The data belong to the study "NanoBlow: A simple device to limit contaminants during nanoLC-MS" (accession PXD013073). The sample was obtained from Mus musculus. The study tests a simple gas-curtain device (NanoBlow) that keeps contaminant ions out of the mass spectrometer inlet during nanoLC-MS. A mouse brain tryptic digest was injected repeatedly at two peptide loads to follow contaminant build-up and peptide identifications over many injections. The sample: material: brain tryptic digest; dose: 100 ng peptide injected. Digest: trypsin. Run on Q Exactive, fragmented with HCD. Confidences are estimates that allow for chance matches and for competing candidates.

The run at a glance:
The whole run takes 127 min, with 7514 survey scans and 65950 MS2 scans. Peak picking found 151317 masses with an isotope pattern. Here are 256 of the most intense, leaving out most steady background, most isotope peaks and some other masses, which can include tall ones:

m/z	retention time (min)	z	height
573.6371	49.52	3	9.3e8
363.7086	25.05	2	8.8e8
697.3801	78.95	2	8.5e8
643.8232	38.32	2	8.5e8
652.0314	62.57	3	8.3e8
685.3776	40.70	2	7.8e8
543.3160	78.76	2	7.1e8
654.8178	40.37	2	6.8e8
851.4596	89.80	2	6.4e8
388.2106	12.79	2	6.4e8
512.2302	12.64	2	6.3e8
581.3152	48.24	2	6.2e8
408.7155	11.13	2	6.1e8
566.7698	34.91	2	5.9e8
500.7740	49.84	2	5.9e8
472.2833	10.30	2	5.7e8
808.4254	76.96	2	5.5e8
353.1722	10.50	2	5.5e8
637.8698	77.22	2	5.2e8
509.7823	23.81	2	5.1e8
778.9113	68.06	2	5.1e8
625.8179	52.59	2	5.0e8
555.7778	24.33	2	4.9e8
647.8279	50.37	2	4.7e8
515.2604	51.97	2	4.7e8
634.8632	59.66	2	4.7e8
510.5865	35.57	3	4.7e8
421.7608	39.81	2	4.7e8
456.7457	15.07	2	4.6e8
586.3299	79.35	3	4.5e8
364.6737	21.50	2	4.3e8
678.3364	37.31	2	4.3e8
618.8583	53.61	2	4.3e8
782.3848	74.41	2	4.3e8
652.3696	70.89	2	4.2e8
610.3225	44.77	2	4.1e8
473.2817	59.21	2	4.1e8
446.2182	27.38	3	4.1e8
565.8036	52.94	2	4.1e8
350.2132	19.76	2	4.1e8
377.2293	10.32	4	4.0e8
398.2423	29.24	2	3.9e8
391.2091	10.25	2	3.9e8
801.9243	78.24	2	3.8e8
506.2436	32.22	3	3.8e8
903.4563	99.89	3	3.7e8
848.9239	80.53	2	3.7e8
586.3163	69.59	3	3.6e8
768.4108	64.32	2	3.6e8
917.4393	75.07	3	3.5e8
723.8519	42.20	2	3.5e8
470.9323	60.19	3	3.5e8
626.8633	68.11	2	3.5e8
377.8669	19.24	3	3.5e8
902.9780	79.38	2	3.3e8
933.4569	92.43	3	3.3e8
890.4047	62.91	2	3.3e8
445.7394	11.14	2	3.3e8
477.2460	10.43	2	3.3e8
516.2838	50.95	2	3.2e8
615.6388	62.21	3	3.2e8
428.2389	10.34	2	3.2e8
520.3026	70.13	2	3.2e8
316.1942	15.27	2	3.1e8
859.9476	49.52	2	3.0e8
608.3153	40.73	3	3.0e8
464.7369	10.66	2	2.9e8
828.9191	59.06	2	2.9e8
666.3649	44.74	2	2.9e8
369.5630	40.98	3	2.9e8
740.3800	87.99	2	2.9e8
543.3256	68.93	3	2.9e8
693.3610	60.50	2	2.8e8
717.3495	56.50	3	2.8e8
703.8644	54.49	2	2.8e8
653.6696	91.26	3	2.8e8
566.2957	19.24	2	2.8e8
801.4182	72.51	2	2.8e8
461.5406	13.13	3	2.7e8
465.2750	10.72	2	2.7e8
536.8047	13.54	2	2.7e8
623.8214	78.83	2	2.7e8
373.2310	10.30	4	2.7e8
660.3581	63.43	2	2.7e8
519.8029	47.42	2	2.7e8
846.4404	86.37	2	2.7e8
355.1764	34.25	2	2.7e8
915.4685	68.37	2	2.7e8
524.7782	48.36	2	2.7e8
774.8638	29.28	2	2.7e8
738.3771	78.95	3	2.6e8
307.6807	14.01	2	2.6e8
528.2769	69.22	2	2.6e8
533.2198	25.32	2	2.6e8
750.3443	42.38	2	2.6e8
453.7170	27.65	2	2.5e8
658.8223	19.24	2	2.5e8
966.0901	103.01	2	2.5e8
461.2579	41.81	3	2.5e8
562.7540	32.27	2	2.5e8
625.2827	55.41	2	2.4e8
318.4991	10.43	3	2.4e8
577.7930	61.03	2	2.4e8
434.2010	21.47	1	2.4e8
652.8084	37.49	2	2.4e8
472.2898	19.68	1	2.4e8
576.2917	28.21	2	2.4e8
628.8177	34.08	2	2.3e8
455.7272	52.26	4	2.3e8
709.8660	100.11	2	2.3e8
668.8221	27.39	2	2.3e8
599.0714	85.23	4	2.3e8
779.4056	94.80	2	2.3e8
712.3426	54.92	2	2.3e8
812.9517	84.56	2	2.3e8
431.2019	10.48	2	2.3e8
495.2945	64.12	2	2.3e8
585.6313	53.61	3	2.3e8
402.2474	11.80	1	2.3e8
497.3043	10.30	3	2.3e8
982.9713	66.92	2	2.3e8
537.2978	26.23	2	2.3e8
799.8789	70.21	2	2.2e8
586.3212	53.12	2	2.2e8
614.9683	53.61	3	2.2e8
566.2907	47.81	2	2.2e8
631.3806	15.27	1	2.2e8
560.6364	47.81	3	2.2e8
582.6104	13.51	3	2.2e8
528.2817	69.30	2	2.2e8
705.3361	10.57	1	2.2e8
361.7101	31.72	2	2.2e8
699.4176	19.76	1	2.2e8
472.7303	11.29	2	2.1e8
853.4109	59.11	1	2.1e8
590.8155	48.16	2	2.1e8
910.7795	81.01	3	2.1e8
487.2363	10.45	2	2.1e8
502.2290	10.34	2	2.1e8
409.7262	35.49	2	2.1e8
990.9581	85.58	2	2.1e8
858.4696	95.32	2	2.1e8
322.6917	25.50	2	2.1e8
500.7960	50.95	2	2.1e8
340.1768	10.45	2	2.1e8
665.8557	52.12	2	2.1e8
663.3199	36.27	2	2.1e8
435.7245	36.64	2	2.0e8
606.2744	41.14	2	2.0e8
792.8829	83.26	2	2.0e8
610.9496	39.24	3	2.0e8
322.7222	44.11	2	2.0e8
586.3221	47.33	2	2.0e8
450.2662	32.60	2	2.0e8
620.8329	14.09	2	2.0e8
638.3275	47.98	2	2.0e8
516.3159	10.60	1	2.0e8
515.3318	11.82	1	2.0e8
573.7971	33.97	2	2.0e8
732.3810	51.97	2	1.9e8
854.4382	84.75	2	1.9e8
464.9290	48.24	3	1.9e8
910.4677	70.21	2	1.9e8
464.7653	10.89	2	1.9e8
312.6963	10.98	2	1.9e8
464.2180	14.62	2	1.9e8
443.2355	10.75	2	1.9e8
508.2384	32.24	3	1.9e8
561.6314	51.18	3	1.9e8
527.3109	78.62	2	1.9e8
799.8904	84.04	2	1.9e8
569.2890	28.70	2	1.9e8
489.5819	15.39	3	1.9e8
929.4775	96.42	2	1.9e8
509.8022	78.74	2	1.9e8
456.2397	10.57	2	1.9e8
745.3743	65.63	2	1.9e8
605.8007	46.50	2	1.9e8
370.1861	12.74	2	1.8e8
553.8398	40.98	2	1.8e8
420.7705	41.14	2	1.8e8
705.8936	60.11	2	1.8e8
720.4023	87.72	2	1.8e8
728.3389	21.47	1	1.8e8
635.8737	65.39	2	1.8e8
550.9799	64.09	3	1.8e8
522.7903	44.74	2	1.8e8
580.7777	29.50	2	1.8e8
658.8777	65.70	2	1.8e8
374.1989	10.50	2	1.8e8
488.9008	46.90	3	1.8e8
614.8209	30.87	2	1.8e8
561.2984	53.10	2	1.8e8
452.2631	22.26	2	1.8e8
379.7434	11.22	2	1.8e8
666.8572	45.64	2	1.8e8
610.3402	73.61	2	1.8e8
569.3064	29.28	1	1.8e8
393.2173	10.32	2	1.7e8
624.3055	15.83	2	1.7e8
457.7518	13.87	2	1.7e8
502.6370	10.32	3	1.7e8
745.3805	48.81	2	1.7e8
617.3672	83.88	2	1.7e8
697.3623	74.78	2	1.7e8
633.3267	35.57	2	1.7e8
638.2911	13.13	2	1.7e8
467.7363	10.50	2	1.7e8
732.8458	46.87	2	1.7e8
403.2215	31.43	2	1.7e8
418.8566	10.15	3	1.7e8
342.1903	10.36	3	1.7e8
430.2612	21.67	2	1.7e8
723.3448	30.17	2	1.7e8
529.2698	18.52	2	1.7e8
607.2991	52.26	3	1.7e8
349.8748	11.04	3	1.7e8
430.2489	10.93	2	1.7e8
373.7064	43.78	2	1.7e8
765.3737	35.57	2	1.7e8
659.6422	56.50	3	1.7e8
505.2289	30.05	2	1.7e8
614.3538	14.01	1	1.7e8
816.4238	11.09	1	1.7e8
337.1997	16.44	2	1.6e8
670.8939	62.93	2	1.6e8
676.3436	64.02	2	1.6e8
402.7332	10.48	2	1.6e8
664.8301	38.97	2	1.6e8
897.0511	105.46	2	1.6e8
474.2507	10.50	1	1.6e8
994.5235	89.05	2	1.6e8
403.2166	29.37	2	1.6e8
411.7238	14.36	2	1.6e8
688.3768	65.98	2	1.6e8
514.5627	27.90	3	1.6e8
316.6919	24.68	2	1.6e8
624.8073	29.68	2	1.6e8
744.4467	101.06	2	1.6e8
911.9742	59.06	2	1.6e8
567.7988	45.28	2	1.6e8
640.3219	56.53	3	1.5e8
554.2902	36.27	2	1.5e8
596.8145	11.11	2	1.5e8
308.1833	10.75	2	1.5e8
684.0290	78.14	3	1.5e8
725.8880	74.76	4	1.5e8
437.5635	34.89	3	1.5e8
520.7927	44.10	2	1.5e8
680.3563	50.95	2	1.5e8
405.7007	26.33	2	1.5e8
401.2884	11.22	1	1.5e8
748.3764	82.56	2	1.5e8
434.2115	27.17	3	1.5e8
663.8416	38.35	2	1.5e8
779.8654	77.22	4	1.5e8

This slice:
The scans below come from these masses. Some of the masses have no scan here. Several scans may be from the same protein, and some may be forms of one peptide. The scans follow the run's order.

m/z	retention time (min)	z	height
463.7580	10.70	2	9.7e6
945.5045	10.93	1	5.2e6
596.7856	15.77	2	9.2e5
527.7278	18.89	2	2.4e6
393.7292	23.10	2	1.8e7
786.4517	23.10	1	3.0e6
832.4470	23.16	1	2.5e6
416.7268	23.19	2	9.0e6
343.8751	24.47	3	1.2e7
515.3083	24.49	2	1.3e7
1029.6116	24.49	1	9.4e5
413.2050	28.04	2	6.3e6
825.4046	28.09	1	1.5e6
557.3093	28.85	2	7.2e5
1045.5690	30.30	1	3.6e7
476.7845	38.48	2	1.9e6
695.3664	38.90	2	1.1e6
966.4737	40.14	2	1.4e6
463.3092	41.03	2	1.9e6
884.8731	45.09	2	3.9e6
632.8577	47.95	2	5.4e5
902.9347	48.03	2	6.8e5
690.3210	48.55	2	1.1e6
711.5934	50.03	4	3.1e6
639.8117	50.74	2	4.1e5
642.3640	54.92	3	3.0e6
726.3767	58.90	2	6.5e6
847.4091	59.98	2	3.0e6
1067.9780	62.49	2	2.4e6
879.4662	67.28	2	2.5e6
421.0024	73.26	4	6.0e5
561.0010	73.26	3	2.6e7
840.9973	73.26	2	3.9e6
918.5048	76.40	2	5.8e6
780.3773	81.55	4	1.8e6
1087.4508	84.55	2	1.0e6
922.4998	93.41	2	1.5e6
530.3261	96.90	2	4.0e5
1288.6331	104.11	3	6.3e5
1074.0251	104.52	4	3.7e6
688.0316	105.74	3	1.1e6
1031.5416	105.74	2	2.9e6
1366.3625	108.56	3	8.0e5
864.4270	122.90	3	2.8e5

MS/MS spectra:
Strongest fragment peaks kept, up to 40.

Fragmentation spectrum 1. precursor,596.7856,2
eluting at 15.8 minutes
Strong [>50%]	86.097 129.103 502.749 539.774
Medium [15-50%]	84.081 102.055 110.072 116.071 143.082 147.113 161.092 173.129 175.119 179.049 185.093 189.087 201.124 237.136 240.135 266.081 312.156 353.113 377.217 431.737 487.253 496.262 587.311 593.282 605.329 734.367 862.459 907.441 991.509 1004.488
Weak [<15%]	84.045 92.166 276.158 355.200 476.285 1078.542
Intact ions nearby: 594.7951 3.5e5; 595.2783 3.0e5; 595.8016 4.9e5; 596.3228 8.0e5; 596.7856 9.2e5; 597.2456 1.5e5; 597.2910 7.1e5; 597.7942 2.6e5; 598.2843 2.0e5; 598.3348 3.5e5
Proposed peptide: STPSQVTSEEK
Probability correct: 0.90
Peaks accounted for: 129.103 y1-H2O, 502.749 y9++, 84.081 Imm-K-NH3, 147.113 y1, 161.092 a2, 1004.488 y9, 189.087 b2, 907.441 y8, 102.055 Imm-E, 593.282 y5, 84.045 Imm-E-H2O, 276.158 y2

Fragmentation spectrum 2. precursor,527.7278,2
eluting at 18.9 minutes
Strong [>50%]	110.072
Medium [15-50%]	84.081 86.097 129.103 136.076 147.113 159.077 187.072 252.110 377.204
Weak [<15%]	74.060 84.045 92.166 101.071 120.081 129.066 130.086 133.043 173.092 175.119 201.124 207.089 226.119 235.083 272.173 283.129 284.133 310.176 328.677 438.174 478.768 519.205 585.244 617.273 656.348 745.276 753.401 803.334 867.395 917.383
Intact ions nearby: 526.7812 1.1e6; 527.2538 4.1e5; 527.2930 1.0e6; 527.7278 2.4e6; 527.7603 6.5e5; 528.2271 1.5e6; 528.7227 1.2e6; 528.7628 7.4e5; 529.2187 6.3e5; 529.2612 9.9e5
Proposed peptide: HNADFC[Carbamidomethyl]YK
Probability correct: 0.99
Peaks accounted for: 110.072 Imm-H, 136.076 Imm-Y, 147.113 y1, 129.103 y1-H2O, 84.081 Imm-K-NH3, 159.077 int(AD-CO), 252.110 b2, 187.072 int(AD), 917.383 y7, 130.086 y1-NH3, 133.043 Imm-C(cam), 310.176 y2, 120.081 Imm-F, 438.174 b4, 617.273 y4, 803.334 y6, 585.244 b5, 745.276 b6, 235.083 b2-NH3

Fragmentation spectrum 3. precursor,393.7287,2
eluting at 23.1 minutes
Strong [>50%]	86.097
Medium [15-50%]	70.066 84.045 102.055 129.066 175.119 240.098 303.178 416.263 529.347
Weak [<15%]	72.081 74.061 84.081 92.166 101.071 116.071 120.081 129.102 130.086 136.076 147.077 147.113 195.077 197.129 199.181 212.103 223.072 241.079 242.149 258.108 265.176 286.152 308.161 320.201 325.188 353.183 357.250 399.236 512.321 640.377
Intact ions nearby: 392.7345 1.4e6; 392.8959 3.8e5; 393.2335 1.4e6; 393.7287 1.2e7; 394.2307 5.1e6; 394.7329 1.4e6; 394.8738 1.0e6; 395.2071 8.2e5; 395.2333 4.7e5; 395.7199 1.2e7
Proposed peptide: EQLAAVR
Probability correct: 0.85
Peaks accounted for: 86.097 Imm-L/I, 529.347 y5, 416.263 y4, 240.098 b2-H2O, 84.045 Imm-E-H2O, 175.119 y1, 102.055 a1, 353.183 b3-H2O, 258.108 b2, 72.081 Imm-V, 101.071 Imm-Q, 640.377 y6-NH3, 399.236 y4-NH3, 265.176 y5++, 241.079 b2-NH3, 242.149 int(QL), 512.321 y5-NH3

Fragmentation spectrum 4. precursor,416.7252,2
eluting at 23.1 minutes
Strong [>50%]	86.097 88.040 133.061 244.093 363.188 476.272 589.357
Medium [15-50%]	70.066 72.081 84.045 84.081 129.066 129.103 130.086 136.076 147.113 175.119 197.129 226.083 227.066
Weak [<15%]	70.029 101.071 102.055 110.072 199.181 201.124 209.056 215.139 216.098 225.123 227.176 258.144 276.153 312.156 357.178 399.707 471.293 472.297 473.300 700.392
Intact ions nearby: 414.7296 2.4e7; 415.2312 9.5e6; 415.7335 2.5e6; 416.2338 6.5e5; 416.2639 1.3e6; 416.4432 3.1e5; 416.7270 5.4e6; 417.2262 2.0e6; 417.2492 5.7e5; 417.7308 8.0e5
Proposed peptide: DQILSEK
Probability correct: 0.99
Peaks accounted for: 244.093 b2, 86.097 Imm-L/I, 88.040 a1, 363.188 y3, 589.357 y5, 476.272 y4, 147.113 y1, 129.103 y1-H2O, 84.081 Imm-K-NH3, 227.066 b2-NH3, 130.086 y1-NH3, 84.045 Imm-E-H2O, 226.083 b2-H2O, 258.144 y2-H2O, 102.055 Imm-E, 276.153 y2, 700.392 y6-NH3, 216.098 a2, 101.071 Imm-Q, 357.178 b3, 199.181 int(IL-CO), 227.176 int(IL), 201.124 int(LS)

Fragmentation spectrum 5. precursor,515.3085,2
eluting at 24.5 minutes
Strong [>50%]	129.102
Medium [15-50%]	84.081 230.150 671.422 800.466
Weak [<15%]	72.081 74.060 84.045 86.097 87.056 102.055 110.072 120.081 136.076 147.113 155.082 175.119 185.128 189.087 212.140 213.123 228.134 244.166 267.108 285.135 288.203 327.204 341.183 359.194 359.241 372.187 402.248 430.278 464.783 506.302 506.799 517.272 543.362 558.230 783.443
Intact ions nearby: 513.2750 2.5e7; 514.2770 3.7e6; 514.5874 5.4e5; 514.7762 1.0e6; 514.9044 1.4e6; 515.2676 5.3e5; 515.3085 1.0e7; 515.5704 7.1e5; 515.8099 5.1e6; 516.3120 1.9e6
Proposed peptide: TKEQLAALR
Probability correct: 0.99
Peaks accounted for: 800.466 y7, 230.150 b2, 671.422 y6, 84.081 Imm-K-NH3, 84.045 Imm-E-H2O, 175.119 y1, 430.278 y4, 464.783 y8++, 86.097 Imm-L/I, 543.362 y5, 212.140 b2-H2O, 359.194 b3, 74.060 a1, 102.055 Imm-E, 341.183 b3-H2O, 213.123 b2-NH3, 185.128 int(LA), 288.203 y2, 359.241 y3, 783.443 y7-NH3, 506.302 prec-H2O++

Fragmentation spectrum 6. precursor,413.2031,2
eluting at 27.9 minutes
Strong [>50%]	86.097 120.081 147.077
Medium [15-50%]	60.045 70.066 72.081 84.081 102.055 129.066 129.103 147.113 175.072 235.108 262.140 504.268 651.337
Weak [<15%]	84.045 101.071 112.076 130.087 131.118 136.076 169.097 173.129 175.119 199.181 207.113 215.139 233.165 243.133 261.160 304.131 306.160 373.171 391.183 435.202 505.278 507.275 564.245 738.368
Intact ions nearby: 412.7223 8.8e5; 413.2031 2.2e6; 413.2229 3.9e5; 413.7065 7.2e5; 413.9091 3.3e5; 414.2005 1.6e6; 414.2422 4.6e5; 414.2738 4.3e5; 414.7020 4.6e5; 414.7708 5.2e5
Proposed peptide: SSFLEDK
Probability correct: 0.99
Peaks accounted for: 86.097 Imm-L/I, 120.081 Imm-F, 147.077 a2, 60.045 a1, 175.072 b2, 235.108 int(SF), 262.140 y2, 651.337 y5, 504.268 y4, 102.055 Imm-E, 147.113 y1, 129.103 y1-H2O, 84.081 Imm-K-NH3, 373.171 y3-H2O, 233.165 int(FL-CO), 391.183 y3, 207.113 int(SF-CO), 84.045 Imm-E-H2O, 130.087 y1-NH3, 261.160 int(FL), 215.139 int(LE-CO), 738.368 y6, 304.131 b3-H2O, 243.133 int(LE)

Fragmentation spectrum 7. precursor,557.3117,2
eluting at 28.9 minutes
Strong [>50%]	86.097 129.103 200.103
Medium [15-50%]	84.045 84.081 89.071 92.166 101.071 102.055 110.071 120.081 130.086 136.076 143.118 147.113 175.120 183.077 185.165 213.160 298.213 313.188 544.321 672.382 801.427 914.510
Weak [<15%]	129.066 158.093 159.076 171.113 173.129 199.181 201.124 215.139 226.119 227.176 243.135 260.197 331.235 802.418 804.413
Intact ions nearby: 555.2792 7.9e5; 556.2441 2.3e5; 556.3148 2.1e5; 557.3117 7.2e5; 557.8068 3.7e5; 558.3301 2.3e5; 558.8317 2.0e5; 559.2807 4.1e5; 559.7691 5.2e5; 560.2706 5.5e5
Proposed peptide: AQLEQGGAALR
Probability correct: 0.99
Peaks accounted for: 86.097 Imm-L/I, 200.103 b2, 801.427 y8, 914.510 y9, 672.382 y7, 175.120 y1, 101.071 Imm-Q, 183.077 b2-NH3, 544.321 y6, 313.188 b3, 84.045 Imm-E-H2O, 102.055 Imm-E, 158.093 y1-NH3

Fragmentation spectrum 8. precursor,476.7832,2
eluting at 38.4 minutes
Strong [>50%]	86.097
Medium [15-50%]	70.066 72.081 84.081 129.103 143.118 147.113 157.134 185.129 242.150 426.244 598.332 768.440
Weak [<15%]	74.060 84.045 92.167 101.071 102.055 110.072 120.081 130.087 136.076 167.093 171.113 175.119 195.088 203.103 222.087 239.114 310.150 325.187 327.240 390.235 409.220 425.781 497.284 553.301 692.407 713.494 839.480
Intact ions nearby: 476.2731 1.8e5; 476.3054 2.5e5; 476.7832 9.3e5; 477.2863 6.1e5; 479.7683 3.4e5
Proposed peptide: IAGITAPPGR
Probability correct: 0.99
Peaks accounted for: 86.097 Imm-L/I, 598.332 y6, 242.150 b3, 185.129 b2, 426.244 y4, 157.134 a2, 768.440 y8, 70.066 Imm-P, 143.118 int(GI-CO), 497.284 y5, 175.119 y1, 839.480 y9, 409.220 y4-NH3, 74.060 Imm-T, 171.113 int(GI)

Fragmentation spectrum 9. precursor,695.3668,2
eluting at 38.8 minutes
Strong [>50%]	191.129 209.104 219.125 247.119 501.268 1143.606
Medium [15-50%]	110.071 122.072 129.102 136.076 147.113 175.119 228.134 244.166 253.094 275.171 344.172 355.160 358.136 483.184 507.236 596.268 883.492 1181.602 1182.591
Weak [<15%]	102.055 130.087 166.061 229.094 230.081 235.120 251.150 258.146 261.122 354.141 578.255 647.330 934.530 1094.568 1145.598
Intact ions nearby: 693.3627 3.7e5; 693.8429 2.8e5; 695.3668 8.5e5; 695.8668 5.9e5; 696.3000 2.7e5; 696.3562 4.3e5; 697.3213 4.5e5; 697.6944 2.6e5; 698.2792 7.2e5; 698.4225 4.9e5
Proposed peptide: TAARTTWTPASAR
Probability correct: 0.60
Peaks accounted for: 501.268 b5, 175.119 y1

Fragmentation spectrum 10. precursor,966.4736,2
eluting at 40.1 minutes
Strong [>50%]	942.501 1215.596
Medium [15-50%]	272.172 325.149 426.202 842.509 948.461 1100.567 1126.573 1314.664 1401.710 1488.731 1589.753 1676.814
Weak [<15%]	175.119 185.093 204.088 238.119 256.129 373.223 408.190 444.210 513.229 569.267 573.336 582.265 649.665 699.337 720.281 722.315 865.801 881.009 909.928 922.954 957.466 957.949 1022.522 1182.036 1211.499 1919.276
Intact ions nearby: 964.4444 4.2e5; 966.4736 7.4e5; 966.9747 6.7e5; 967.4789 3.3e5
Proposed peptide: SPASTSSVN[Deamidated]GTPGSQLSTPR
Probability correct: 0.99
Peaks accounted for: 942.501 y9, 1215.596 y12, 1100.567 y11, 1488.731 y15, 1401.710 y14, 1676.814 y17, 272.172 y2, 426.202 b5-H2O, 1314.664 y13, 325.149 b4-H2O, 957.466 prec-H2O++, 256.129 b3, 444.210 b5, 175.119 y1, 185.093 b2, 573.336 y5, 957.949 prec-NH3++, 699.337 b8-H2O, 922.954 y19++, 513.229 b6-H2O, 373.223 y3, 238.119 b3-H2O

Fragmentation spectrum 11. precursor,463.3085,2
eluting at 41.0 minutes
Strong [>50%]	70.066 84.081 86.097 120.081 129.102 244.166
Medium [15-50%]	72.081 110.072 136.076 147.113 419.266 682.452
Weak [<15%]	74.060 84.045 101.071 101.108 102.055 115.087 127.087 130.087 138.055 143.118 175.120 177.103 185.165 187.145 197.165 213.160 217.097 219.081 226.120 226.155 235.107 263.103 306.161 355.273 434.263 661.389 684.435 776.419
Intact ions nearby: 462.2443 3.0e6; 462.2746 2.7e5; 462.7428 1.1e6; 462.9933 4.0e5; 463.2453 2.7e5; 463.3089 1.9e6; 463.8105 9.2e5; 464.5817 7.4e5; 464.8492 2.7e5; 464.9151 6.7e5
Proposed peptide: KLIVLDPK
Probability correct: 0.99
Peaks accounted for: 244.166 y2, 129.102 y1-H2O, 84.081 Imm-K-NH3, 86.097 Imm-L/I, 70.066 Imm-P, 72.081 Imm-V, 147.113 y1, 682.452 b6, 226.155 y2-H2O, 101.108 a1, 684.435 y6, 130.087 y1-NH3, 185.165 int(IV-CO), 213.160 int(IV), 355.273 b3

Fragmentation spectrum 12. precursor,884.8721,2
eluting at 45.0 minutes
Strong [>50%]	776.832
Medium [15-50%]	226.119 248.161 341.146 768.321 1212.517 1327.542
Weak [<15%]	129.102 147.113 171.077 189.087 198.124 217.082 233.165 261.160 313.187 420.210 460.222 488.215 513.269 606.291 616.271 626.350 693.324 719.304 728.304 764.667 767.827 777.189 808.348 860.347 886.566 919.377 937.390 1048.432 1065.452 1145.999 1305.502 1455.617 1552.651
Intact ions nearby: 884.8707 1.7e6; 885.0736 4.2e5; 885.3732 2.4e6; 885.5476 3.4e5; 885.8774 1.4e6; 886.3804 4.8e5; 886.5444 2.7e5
Proposed peptide: SEPQDFQEDSWGDTK
Probability correct: 0.99
Peaks accounted for: 776.832 y13++, 226.119 int(PQ), 341.146 int(PQD), 1327.542 y11, 248.161 y2, 768.321 y13-NH3++, 1212.517 y10, 420.210 y4, 693.324 y6, 189.087 a2, 937.390 y8, 1065.452 y9, 217.082 b2, 1552.651 y13, 808.348 y7, 767.827 y13-H2O++, 488.215 int(PQDF), 198.124 int(PQ-CO), 606.291 y5, 129.102 y1-H2O, 147.113 y1, 616.271 int(PQDFQ), 1048.432 y9-NH3, 1455.617 y12, 728.304 y12++, 719.304 y12-H2O++, 919.377 y8-H2O

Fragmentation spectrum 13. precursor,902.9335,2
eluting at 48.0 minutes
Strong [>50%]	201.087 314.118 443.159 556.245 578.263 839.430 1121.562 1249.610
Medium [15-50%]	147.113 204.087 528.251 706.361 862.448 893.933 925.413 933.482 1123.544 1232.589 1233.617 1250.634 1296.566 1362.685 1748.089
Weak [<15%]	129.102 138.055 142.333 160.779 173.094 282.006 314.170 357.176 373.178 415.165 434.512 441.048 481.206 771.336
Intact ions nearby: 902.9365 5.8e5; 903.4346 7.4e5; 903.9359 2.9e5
Proposed peptide: [Gln->pyro-Glu]-QMAEIQSTAGVKPSC[Carbamidomethyl]SK
Probability correct: 0.99
Peaks accounted for: 443.159 b4, 578.263 y5, 201.087 int(AE), 1249.610 y12, 314.118 b3, 556.245 b5, 1121.562 y11, 706.361 y6, 862.448 y8, 893.933 prec-H2O++, 1232.589 y12-NH3, 925.413 b9-H2O, 933.482 y9, 528.251 a5, 147.113 y1, 771.336 b7, 129.102 y1-H2O, 481.206 y4, 415.165 a4, 314.170 int(AEI), 173.094 int(TA)

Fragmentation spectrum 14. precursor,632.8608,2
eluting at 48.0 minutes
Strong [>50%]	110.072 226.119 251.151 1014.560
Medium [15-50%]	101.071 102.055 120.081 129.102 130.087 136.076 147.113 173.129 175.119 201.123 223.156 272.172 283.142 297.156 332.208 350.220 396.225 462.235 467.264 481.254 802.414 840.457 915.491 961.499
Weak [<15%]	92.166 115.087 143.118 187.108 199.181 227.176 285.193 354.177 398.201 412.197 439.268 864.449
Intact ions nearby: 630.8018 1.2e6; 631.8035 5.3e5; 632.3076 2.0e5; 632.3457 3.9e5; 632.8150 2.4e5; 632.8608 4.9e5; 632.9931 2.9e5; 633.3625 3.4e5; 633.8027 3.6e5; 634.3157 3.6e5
Proposed peptide: HLVIAQELADR
Probability correct: 0.99
Peaks accounted for: 110.072 Imm-H, 251.151 b2, 1014.560 y9, 223.156 a2, 175.119 y1, 101.071 Imm-Q, 102.055 Imm-E, 915.491 y8, 396.225 b7++, 350.220 b3, 802.414 y7, 332.208 b3-H2O

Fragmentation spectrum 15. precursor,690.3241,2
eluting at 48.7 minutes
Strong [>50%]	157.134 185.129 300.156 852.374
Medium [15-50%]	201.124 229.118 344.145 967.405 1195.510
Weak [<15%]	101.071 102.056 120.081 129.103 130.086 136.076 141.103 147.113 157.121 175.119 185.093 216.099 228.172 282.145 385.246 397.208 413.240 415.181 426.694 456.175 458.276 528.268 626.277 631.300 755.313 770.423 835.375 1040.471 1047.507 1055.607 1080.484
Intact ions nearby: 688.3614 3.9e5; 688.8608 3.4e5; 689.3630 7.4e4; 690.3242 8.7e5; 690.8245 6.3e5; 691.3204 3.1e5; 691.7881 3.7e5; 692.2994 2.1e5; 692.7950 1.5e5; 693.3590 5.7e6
Proposed peptide: ALDLDPENDSYK
Probability correct: 0.99
Peaks accounted for: 852.374 y7, 157.134 a2, 300.156 b3, 185.129 b2, 201.124 int(LD-CO), 229.118 int(LD), 967.405 y8, 1195.510 y10, 344.145 int(DLD), 426.694 y7++, 147.113 y1, 626.277 y5, 385.246 a4, 1080.484 y9, 129.103 y1-H2O, 528.268 b5, 397.208 y3, 456.175 int(DPEN), 136.076 Imm-Y, 413.240 b4, 755.313 y6, 282.145 b3-H2O, 102.056 Imm-E, 130.086 y1-NH3

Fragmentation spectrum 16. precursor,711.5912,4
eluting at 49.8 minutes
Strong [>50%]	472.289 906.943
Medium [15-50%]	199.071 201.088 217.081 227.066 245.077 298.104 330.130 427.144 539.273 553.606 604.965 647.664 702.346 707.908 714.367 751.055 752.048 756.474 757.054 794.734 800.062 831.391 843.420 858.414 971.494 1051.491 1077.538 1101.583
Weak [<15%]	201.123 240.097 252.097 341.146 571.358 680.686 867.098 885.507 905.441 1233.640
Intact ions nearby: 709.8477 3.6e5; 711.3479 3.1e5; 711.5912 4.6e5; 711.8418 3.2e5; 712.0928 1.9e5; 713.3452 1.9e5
Proposed peptide: EDAEEQTVKPGPEEAMSEEGKVPLSR with an M+1 precursor
Probability correct: 0.70
Lower-ranked matches: EDAEEQ[Deamidated]TVKPGPEEAMSEEGKVPLSR [0.15]
Either deamidation, or the instrument picked a heavier isotope.
Fragments explained for the first candidate: 906.943 y17++, 472.289 y4, 647.664 y18+++, 604.965 y17+++, 800.062 y22+++, 714.367 y20+++, 201.088 int(AE), 245.077 b2, 757.054 y21+++, 227.066 b2-H2O, 756.474 y7, 858.414 y16++, 298.104 b3-H2O, 1101.583 y10, 427.144 b4-H2O, 553.606 y15+++, 330.130 int(AEE), 217.081 a2, 201.123 int(TV), 571.358 y5, 680.686 y19+++, 885.507 y8

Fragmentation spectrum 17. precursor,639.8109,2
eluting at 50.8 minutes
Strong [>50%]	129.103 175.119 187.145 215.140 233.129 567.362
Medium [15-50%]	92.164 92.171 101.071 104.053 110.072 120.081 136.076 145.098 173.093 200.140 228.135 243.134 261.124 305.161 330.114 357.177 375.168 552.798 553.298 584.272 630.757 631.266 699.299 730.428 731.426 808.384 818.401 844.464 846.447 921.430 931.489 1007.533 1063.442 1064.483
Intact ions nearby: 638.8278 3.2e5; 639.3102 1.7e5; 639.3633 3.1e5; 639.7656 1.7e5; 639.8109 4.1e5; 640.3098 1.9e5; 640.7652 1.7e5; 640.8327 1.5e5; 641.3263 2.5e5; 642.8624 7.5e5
Proposed peptide: DTMLEQDITGR
Probability correct: 0.90
Peaks accounted for: 175.119 y1, 104.053 Imm-M, 818.401 y7, 101.071 Imm-Q, 330.114 b3-H2O, 931.489 y8
Looks chimeric with: ATPYNYPVPVR, charge 2, m/z 638.84; its peaks: 173.093 b2, 567.362 y5, 730.428 y6, 844.464 y7, 1007.533 y8

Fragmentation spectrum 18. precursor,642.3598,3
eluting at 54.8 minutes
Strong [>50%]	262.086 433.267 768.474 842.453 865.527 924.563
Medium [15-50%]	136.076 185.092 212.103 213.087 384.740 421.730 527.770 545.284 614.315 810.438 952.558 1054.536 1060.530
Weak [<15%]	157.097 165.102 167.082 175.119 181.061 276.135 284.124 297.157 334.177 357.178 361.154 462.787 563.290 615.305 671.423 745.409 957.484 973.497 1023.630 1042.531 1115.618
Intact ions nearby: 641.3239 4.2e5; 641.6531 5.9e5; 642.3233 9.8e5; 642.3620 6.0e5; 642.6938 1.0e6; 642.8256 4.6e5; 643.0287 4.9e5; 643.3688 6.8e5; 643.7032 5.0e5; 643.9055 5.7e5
Proposed peptide: KLEEGGPVYSPPAQVVVR
Probability correct: 0.90
Peaks accounted for: 433.267 y8++, 768.474 y7, 865.527 y8, 810.438 b8, 136.076 Imm-Y, 212.103 int(GGP), 614.315 b6, 384.740 y7++, 952.558 y9, 185.092 int(SP), 1060.530 b10, 175.119 y1, 973.497 b9, 297.157 int(PAQ), 671.423 y6, 1042.531 b10-H2O, 167.082 int(SP-H2O), 157.097 int(SP-CO), 1115.618 y10

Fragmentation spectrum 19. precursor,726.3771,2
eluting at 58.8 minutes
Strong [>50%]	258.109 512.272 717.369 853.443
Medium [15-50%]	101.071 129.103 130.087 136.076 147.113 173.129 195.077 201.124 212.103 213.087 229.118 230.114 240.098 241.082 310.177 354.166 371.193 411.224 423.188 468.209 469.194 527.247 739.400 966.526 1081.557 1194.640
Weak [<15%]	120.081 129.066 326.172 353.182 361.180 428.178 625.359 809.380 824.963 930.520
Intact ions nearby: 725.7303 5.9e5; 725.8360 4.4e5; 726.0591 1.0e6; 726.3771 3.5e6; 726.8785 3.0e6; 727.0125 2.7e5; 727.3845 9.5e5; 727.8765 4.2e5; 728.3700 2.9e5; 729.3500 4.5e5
Proposed peptide: QELDINNITTYK
Probability correct: 0.99
Peaks accounted for: 717.369 prec-H2O++, 853.443 y7, 258.109 b2, 512.272 y4, 230.114 a2, 1081.557 y9, 147.113 y1, 469.194 b4-NH3, 1194.640 y10, 966.526 y8, 310.177 y2, 229.118 int(LD), 201.124 int(LD-CO), 411.224 y3, 240.098 b2-H2O, 136.076 Imm-Y, 241.082 b2-NH3, 468.209 b4-H2O, 101.071 a1, 354.166 b3-NH3, 739.400 y6, 129.103 y1-H2O, 371.193 b3, 130.087 y1-NH3, 353.182 b3-H2O, 625.359 y5, 809.380 b7-H2O

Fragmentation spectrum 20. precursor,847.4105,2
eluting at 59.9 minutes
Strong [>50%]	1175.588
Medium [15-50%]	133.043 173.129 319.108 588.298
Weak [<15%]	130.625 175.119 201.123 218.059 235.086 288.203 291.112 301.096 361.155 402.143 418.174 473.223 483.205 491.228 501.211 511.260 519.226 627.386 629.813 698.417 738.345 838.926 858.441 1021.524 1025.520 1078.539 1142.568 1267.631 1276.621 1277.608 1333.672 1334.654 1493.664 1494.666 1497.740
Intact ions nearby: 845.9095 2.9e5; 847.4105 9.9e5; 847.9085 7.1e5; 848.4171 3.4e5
Proposed peptide: TVC[Carbamidomethyl]GTPGYC[Carbamidomethyl]APEILR
Probability correct: 0.99
Peaks accounted for: 1175.588 y10, 588.298 y10++, 319.108 int(C[Carbamidomethyl]GT), 173.129 a2, 133.043 Imm-C(cam), 627.386 y5, 858.441 y7, 301.096 int(C[Carbamidomethyl]GT-H2O), 218.059 int(C[Carbamidomethyl]G), 1333.672 y12, 201.123 b2, 1078.539 y9, 698.417 y6, 361.155 b3, 1494.666 y13 13C, 501.211 b5-H2O, 1276.621 y11, 175.119 y1, 491.228 a5, 1493.664 y13, 738.345 y13-H2O++, 1021.524 y8, 511.260 y8++, 418.174 b4, 519.226 b5, 629.813 y11-H2O++, 288.203 y2

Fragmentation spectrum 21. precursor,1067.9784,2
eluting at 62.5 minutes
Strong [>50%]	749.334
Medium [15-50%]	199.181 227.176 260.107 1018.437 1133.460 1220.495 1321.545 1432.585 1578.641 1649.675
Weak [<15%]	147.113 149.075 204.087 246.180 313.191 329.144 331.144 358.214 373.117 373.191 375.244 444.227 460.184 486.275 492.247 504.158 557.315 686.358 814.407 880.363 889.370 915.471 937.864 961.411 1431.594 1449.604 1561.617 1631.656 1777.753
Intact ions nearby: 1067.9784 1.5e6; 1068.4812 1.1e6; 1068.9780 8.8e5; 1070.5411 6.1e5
Proposed peptide: LLMQAEQTSDGPDPC[Carbamidomethyl]DMVK
Probability correct: 0.99
Peaks accounted for: 749.334 y6, 1018.437 y9, 227.176 b2, 1321.545 y12, 1220.495 y11, 260.107 int(MQ), 1649.675 y15, 1578.641 y14, 199.181 a2, 1133.460 y10, 1432.585 y13-NH3, 961.411 y8, 331.144 int(MQA), 373.191 int(LMQ), 147.113 y1, 1449.604 y13, 557.315 b5, 373.117 int(DPC[Carbamidomethyl]), 329.144 int(QAE), 492.247 y4, 444.227 int(LMQA), 1631.656 y15-H2O, 1561.617 y14-NH3, 1777.753 y16, 1431.594 y13-H2O, 880.363 y16-H2O++, 915.471 b8, 460.184 int(MQAE), 814.407 b7, 686.358 b6, 504.158 int(PC[Carbamidomethyl]DM), 246.180 y2, 358.214 b3, 486.275 b4, 889.370 y16++

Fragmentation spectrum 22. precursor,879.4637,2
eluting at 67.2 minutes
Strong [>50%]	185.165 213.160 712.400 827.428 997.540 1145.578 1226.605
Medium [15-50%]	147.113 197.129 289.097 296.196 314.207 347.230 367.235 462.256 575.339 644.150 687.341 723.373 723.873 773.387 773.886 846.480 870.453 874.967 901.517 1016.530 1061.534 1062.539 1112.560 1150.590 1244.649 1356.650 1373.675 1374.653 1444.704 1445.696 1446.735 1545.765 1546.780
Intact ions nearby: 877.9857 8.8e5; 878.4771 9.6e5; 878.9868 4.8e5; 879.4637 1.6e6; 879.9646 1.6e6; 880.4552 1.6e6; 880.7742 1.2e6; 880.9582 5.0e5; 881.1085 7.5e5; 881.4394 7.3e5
Proposed peptide: VITAFNDGLN[Deamidated]HLDSLK
Probability correct: 0.99
Peaks accounted for: 185.165 a2, 827.428 y7, 213.160 b2, 997.540 y9, 712.400 y6, 1226.605 y11, 367.235 b4-H2O, 314.207 b3, 1373.675 y12, 1546.780 y14 13C, 773.886 y14++ 13C, 296.196 b3-H2O, 1545.765 y14, 1445.696 y13 13C, 462.256 y4, 1112.560 y10, 147.113 y1, 575.339 y5, 347.230 y3, 1444.704 y13, 773.387 y14++, 1356.650 y12-NH3, 687.341 y12++, 870.453 prec-H2O++

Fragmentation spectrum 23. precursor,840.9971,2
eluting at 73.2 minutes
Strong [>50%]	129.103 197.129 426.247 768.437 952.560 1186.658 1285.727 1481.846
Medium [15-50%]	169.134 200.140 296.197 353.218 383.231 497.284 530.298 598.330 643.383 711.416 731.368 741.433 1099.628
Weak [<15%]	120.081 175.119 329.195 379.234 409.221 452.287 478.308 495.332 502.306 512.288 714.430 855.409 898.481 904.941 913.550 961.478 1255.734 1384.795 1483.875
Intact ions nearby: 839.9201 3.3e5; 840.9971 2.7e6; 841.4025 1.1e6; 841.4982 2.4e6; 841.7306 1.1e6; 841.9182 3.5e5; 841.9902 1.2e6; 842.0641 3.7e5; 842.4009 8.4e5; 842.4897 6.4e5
Against scan 8, this peptide measures about 728.43 Da heavier. The peaks in common include that scan's y1, y4, y5, y6 and y8. Shifted by that mass: scan 8's b2 to 913.550 (b9 here).
Proposed peptide: AKPVVSFIAGITAPPGR
Probability correct: 0.98
Peaks accounted for: 1186.658 y12, 426.247 y4, 768.437 y8, 197.129 int(PV), 1285.727 y13, 1481.846 y15, 952.560 y10, 296.197 int(PVV), 1099.628 y11, 169.134 int(PV-CO), 598.330 y6, 741.433 y15++, 200.140 b2, 497.284 y5, 530.298 int(PVVSF), 643.383 int(PVVSFI), 383.231 int(PVVS), 711.416 y7, 478.308 b5-NH3, 913.550 b9, 379.234 b4-NH3, 1255.734 b13, 120.081 Imm-F, 409.221 y4-NH3, 175.119 y1, 1384.795 y14, 329.195 y3, 495.332 b5

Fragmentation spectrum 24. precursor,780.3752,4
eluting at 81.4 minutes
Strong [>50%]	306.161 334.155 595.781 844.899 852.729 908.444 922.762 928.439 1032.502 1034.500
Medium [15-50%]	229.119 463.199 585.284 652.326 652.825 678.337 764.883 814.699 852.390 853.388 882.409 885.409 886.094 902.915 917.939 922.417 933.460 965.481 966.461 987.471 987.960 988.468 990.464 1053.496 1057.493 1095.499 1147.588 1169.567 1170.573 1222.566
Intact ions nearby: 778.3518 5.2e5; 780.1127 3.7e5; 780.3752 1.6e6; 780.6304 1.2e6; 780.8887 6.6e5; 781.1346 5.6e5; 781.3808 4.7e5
Proposed peptide: KM[Oxidation]DEYVASLHLPTFDAHLTELTDEQAK
Probability correct: 0.90
Peaks accounted for: 908.444 y16++, 1034.500 y9, 595.781 b10++, 853.388 b7, 1053.496 b9, 652.825 b11++ 13C, 917.939 b16++, 652.326 b11++, 1147.588 y10, 933.460 y8, 882.409 b15++, 678.337 y12++

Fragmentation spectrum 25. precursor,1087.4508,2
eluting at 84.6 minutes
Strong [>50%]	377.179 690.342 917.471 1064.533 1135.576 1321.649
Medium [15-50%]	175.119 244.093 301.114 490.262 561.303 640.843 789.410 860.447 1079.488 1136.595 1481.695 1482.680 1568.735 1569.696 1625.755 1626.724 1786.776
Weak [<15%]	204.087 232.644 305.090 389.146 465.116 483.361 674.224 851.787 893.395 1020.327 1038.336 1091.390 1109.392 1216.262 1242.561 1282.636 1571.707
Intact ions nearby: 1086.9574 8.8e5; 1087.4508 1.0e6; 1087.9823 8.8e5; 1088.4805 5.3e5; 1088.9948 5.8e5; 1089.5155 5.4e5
Proposed peptide: DQGSC[Carbamidomethyl]GSC[Carbamidomethyl]WAFGAVEAISDR with an M+1 precursor
Probability correct: 0.40
Peaks accounted for: 917.471 y9, 1064.533 y10, 377.179 y3, 1135.576 y11, 690.342 y6, 1321.649 y12, 561.303 y5, 175.119 y1, 860.447 y8, 1625.755 y15, 789.410 y7, 1568.735 y14, 1481.695 y13, 244.093 b2, 490.262 y4, 301.114 b3, 1109.392 b10, 893.395 y16++, 1038.336 b9, 1020.327 b9-H2O, 674.224 b7-H2O, 305.090 int(GSC[Carbamidomethyl])

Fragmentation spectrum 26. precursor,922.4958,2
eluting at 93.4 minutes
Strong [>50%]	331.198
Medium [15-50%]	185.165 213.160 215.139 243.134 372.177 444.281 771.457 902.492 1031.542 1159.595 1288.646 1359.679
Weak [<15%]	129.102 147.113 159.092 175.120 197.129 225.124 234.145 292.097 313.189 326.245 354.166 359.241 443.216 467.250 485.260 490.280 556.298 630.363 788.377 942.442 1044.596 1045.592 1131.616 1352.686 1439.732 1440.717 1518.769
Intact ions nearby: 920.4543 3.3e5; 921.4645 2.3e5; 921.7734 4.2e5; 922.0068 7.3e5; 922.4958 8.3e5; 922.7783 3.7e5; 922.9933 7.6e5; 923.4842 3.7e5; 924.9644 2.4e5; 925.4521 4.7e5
Proposed peptide: LVIEEQ[Deamidated]SGPFIWIPSK
Probability correct: 0.85
Lower-ranked matches: LVIEEQSGPFIWIPSK with an M+1 precursor [0.10]
Either deamidation, or the instrument picked a heavier isotope.
Fragments explained for the first candidate: 331.198 y3, 372.177 int(IEE), 213.160 b2, 185.165 a2, 444.281 y4, 1131.616 y10, 354.166 int(IEE-H2O), 129.102 y1-H2O, 147.113 y1, 234.145 y2, 630.363 y5, 1045.592 y9 13C, 1044.596 y9, 326.245 b3, 159.092 Imm-W, 313.189 y3-H2O

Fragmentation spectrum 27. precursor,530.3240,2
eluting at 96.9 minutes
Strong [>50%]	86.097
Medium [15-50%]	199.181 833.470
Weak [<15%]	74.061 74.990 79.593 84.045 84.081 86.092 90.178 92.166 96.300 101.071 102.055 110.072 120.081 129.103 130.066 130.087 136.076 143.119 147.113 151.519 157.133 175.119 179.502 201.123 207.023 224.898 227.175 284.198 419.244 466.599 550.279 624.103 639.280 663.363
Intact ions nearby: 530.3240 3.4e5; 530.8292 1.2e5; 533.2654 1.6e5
Proposed peptide: LLGLLMPFR
Probability correct: 0.99
Peaks accounted for: 86.097 Imm-L/I, 199.181 a2, 833.470 y7, 227.175 b2, 120.081 Imm-F, 550.279 y4, 175.119 y1, 663.363 y5, 284.198 b3, 419.244 y3

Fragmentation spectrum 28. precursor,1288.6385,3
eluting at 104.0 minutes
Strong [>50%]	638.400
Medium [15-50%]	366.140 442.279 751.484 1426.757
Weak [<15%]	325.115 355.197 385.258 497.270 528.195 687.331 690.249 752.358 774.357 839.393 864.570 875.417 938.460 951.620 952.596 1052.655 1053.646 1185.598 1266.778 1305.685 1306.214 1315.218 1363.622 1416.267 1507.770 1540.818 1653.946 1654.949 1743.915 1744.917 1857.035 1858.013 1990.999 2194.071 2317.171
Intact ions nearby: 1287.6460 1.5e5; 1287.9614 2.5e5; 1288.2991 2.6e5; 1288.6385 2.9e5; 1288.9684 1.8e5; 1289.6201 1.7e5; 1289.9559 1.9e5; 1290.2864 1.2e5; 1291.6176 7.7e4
Proposed peptide: IFFAGTETASHWSGYMEGAVEAGERAAREILHAIGK with an M+1 precursor
Probability correct: 0.60
Peaks accounted for: 638.400 y6, 751.484 y7, 938.460 b9

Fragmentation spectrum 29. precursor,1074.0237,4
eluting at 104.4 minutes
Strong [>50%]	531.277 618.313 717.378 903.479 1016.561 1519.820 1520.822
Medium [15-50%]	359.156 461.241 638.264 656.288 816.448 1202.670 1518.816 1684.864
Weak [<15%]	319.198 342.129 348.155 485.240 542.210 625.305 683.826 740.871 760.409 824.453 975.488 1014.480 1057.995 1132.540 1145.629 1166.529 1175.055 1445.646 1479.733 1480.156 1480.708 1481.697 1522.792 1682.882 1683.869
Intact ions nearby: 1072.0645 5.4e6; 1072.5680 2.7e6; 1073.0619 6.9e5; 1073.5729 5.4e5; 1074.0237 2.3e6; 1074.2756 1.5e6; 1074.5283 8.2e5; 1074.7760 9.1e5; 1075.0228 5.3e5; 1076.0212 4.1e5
Proposed peptide: unknown

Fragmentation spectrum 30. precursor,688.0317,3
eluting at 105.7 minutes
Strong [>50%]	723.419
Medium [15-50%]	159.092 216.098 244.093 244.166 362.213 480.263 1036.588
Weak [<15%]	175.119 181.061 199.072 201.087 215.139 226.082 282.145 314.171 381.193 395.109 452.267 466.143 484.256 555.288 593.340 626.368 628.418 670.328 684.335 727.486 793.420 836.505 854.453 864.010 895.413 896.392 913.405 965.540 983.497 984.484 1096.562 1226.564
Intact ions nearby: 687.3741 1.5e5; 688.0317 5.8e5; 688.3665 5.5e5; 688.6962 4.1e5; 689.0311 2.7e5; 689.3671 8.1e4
Proposed peptide: NEPTTPSWLAEIPPWVPK
Probability correct: 0.90
Peaks accounted for: 723.419 y6, 480.263 int(PPWV), 244.166 y2, 244.093 b2, 159.092 Imm-W, 216.098 a2, 1036.588 y9, 362.213 y6++, 381.193 int(PPW), 913.405 b8, 201.087 int(AE), 226.082 b2-H2O, 965.540 y8, 626.368 y5, 684.335 int(PSWLAE), 836.505 y7, 314.171 int(LAE), 1226.564 b11, 484.256 int(PSWL)

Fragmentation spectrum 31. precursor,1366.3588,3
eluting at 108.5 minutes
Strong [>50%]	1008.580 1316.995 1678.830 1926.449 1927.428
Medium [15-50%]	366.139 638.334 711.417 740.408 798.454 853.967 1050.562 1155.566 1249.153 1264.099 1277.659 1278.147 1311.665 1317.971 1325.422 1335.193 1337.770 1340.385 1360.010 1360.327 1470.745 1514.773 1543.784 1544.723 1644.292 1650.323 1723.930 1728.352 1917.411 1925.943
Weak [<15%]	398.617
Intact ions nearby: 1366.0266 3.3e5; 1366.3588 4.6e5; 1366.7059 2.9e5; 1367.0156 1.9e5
Proposed peptide: FPPGLEVAEQSSGELGPGN[Deamidated]EPAAHSLWDLTPLSPAPLASR with an M+1 precursor
Probability correct: 0.45
Lower-ranked matches: FPPGLEVAEQ[Deamidated]SSGELGPGNEPAAHSLWDLTPLSPAPLASR with an M+1 precursor [0.40]
Fragments explained for the first candidate: 1926.449 y38++, 1008.580 y10, 1316.995 y39+++, 1678.830 y33++, 1278.147 y25++, 798.454 y8, 1544.723 b30++, 1360.010 prec-H2O+++, 1728.352 y34++, 1050.562 y20++, 1723.930 y16, 1155.566 b11, 740.408 b7, 711.417 y7, 1514.773 y30++, 1360.327 prec-NH3+++, 853.967 y16-NH3++

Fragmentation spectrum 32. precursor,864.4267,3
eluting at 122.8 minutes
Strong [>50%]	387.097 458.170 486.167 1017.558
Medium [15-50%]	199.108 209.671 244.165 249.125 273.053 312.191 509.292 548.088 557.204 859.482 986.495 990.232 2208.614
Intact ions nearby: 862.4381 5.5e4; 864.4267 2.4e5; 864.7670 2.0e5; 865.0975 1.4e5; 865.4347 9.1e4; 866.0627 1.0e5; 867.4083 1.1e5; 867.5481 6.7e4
Proposed peptide: C[Pyro-carbamidomethyl]ENVATLDPITFETPESFISLPK
Probability correct: 0.40
Peaks accounted for: 486.167 b4, 387.097 b3, 1017.558 y9, 458.170 a4, 244.165 y2, 509.292 y9++, 312.191 int(PIT), 273.053 b2, 199.108 int(TP), 557.204 b5, 249.125 int(TF)

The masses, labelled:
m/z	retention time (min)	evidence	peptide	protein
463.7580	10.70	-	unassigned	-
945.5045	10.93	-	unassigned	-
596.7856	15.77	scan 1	STPSQVTSEEK	Map1a
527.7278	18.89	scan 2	HNADFC[Carbamidomethyl]YK	Sord
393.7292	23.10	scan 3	EQLAAVR	Ubxn1
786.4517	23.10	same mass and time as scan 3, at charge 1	EQLAAVR	Ubxn1
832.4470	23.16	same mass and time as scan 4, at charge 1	DQILSEK	Map1a
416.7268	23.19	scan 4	DQILSEK	Map1a
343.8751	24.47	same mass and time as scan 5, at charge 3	TKEQLAALR	Atp5if1
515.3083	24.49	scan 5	TKEQLAALR	Atp5if1
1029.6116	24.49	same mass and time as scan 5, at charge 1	TKEQLAALR	Atp5if1
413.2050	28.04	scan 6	SSFLEDK	Map1a
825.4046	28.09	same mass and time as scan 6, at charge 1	SSFLEDK	Map1a
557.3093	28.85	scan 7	AQLEQGGAALR	Cc2d1a
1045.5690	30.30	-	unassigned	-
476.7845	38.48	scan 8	IAGITAPPGR	Suclg1
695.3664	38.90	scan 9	TAARTTWTPASAR (uncertain)	Letm1, if the peptide is right
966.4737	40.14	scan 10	SPASTSSVN[Deamidated]GTPGSQLSTPR	Dclk1
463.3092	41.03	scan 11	KLIVLDPK	Camk4
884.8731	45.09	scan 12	SEPQDFQEDSWGDTK	Map1a
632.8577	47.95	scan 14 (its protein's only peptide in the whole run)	HLVIAQELADR	Gpsm1 (rests on one peptide)
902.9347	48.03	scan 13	[Gln->pyro-Glu]-QMAEIQSTAGVKPSC[Carbamidomethyl]SK	Nrxn1
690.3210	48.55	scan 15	ALDLDPENDSYK	Sgtb
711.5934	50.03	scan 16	EDAEEQTVKPGPEEAMSEEGKVPLSR with an M+1 precursor (uncertain)	Map1a
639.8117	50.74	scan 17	DTMLEQDITGR	Dst
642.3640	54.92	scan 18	KLEEGGPVYSPPAQVVVR	Letm1
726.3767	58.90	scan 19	QELDINNITTYK	Calb1
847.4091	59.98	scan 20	TVC[Carbamidomethyl]GTPGYC[Carbamidomethyl]APEILR	Camk4
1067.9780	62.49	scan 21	LLMQAEQTSDGPDPC[Carbamidomethyl]DMVK	Cacna2d1
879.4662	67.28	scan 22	VITAFNDGLN[Deamidated]HLDSLK	Hbb-b1 (or a close relative)
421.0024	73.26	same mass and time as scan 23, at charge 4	AKPVVSFIAGITAPPGR	Suclg1
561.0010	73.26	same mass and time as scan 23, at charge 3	AKPVVSFIAGITAPPGR	Suclg1
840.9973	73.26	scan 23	AKPVVSFIAGITAPPGR	Suclg1
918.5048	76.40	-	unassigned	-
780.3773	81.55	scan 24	KM[Oxidation]DEYVASLHLPTFDAHLTELTDEQAK	Ahcyl2
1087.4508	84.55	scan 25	DQGSC[Carbamidomethyl]GSC[Carbamidomethyl]WAFGAVEAISDR with an M+1 precursor (only a guess)	Ctsb, if the peptide is right
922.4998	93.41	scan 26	LVIEEQ[Deamidated]SGPFIWIPSK	Dlg2
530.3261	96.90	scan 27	LLGLLMPFR	Pdp1
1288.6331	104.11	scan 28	IFFAGTETASHWSGYMEGAVEAGERAAREILHAIGK with an M+1 precursor (uncertain)	Maob, if the peptide is right
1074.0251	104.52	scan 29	unassigned	-
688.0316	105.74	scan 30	NEPTTPSWLAEIPPWVPK	Map1a
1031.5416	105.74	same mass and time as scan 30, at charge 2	NEPTTPSWLAEIPPWVPK	Map1a
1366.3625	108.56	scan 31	FPPGLEVAEQSSGELGPGN[Deamidated]EPAAHSLWDLTPLSPAPLASR with an M+1 precursor (uncertain)	Map1a
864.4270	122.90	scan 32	C[Pyro-carbamidomethyl]ENVATLDPITFETPESFISLPK (only a guess)	Nrxn1, if the peptide is right

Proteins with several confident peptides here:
- Scans 1, 4, 6, 12, 16, 30 and 31: 7 peptides of Microtubule-associated protein 1A (Map1a, Q9QYR6). These scans cover residues 1014-1028, 1036-1061, 1356-1362, 1561-1567, 1802-1819, 2249-2288 and 2623-2633 of its 2776 residues.
- Scans 8 and 23: 2 peptides of Succinate--CoA ligase [ADP/GDP-forming] subunit alpha, mitochondrial (Suclg1, Q9WUM5). These scans cover residues 279-295 of its 346 residues.
- Scans 11 and 20: 2 peptides of Calcium/calmodulin-dependent protein kinase type IV (Camk4, P08414). These scans cover residues 196-210 and 275-282 of its 469 residues.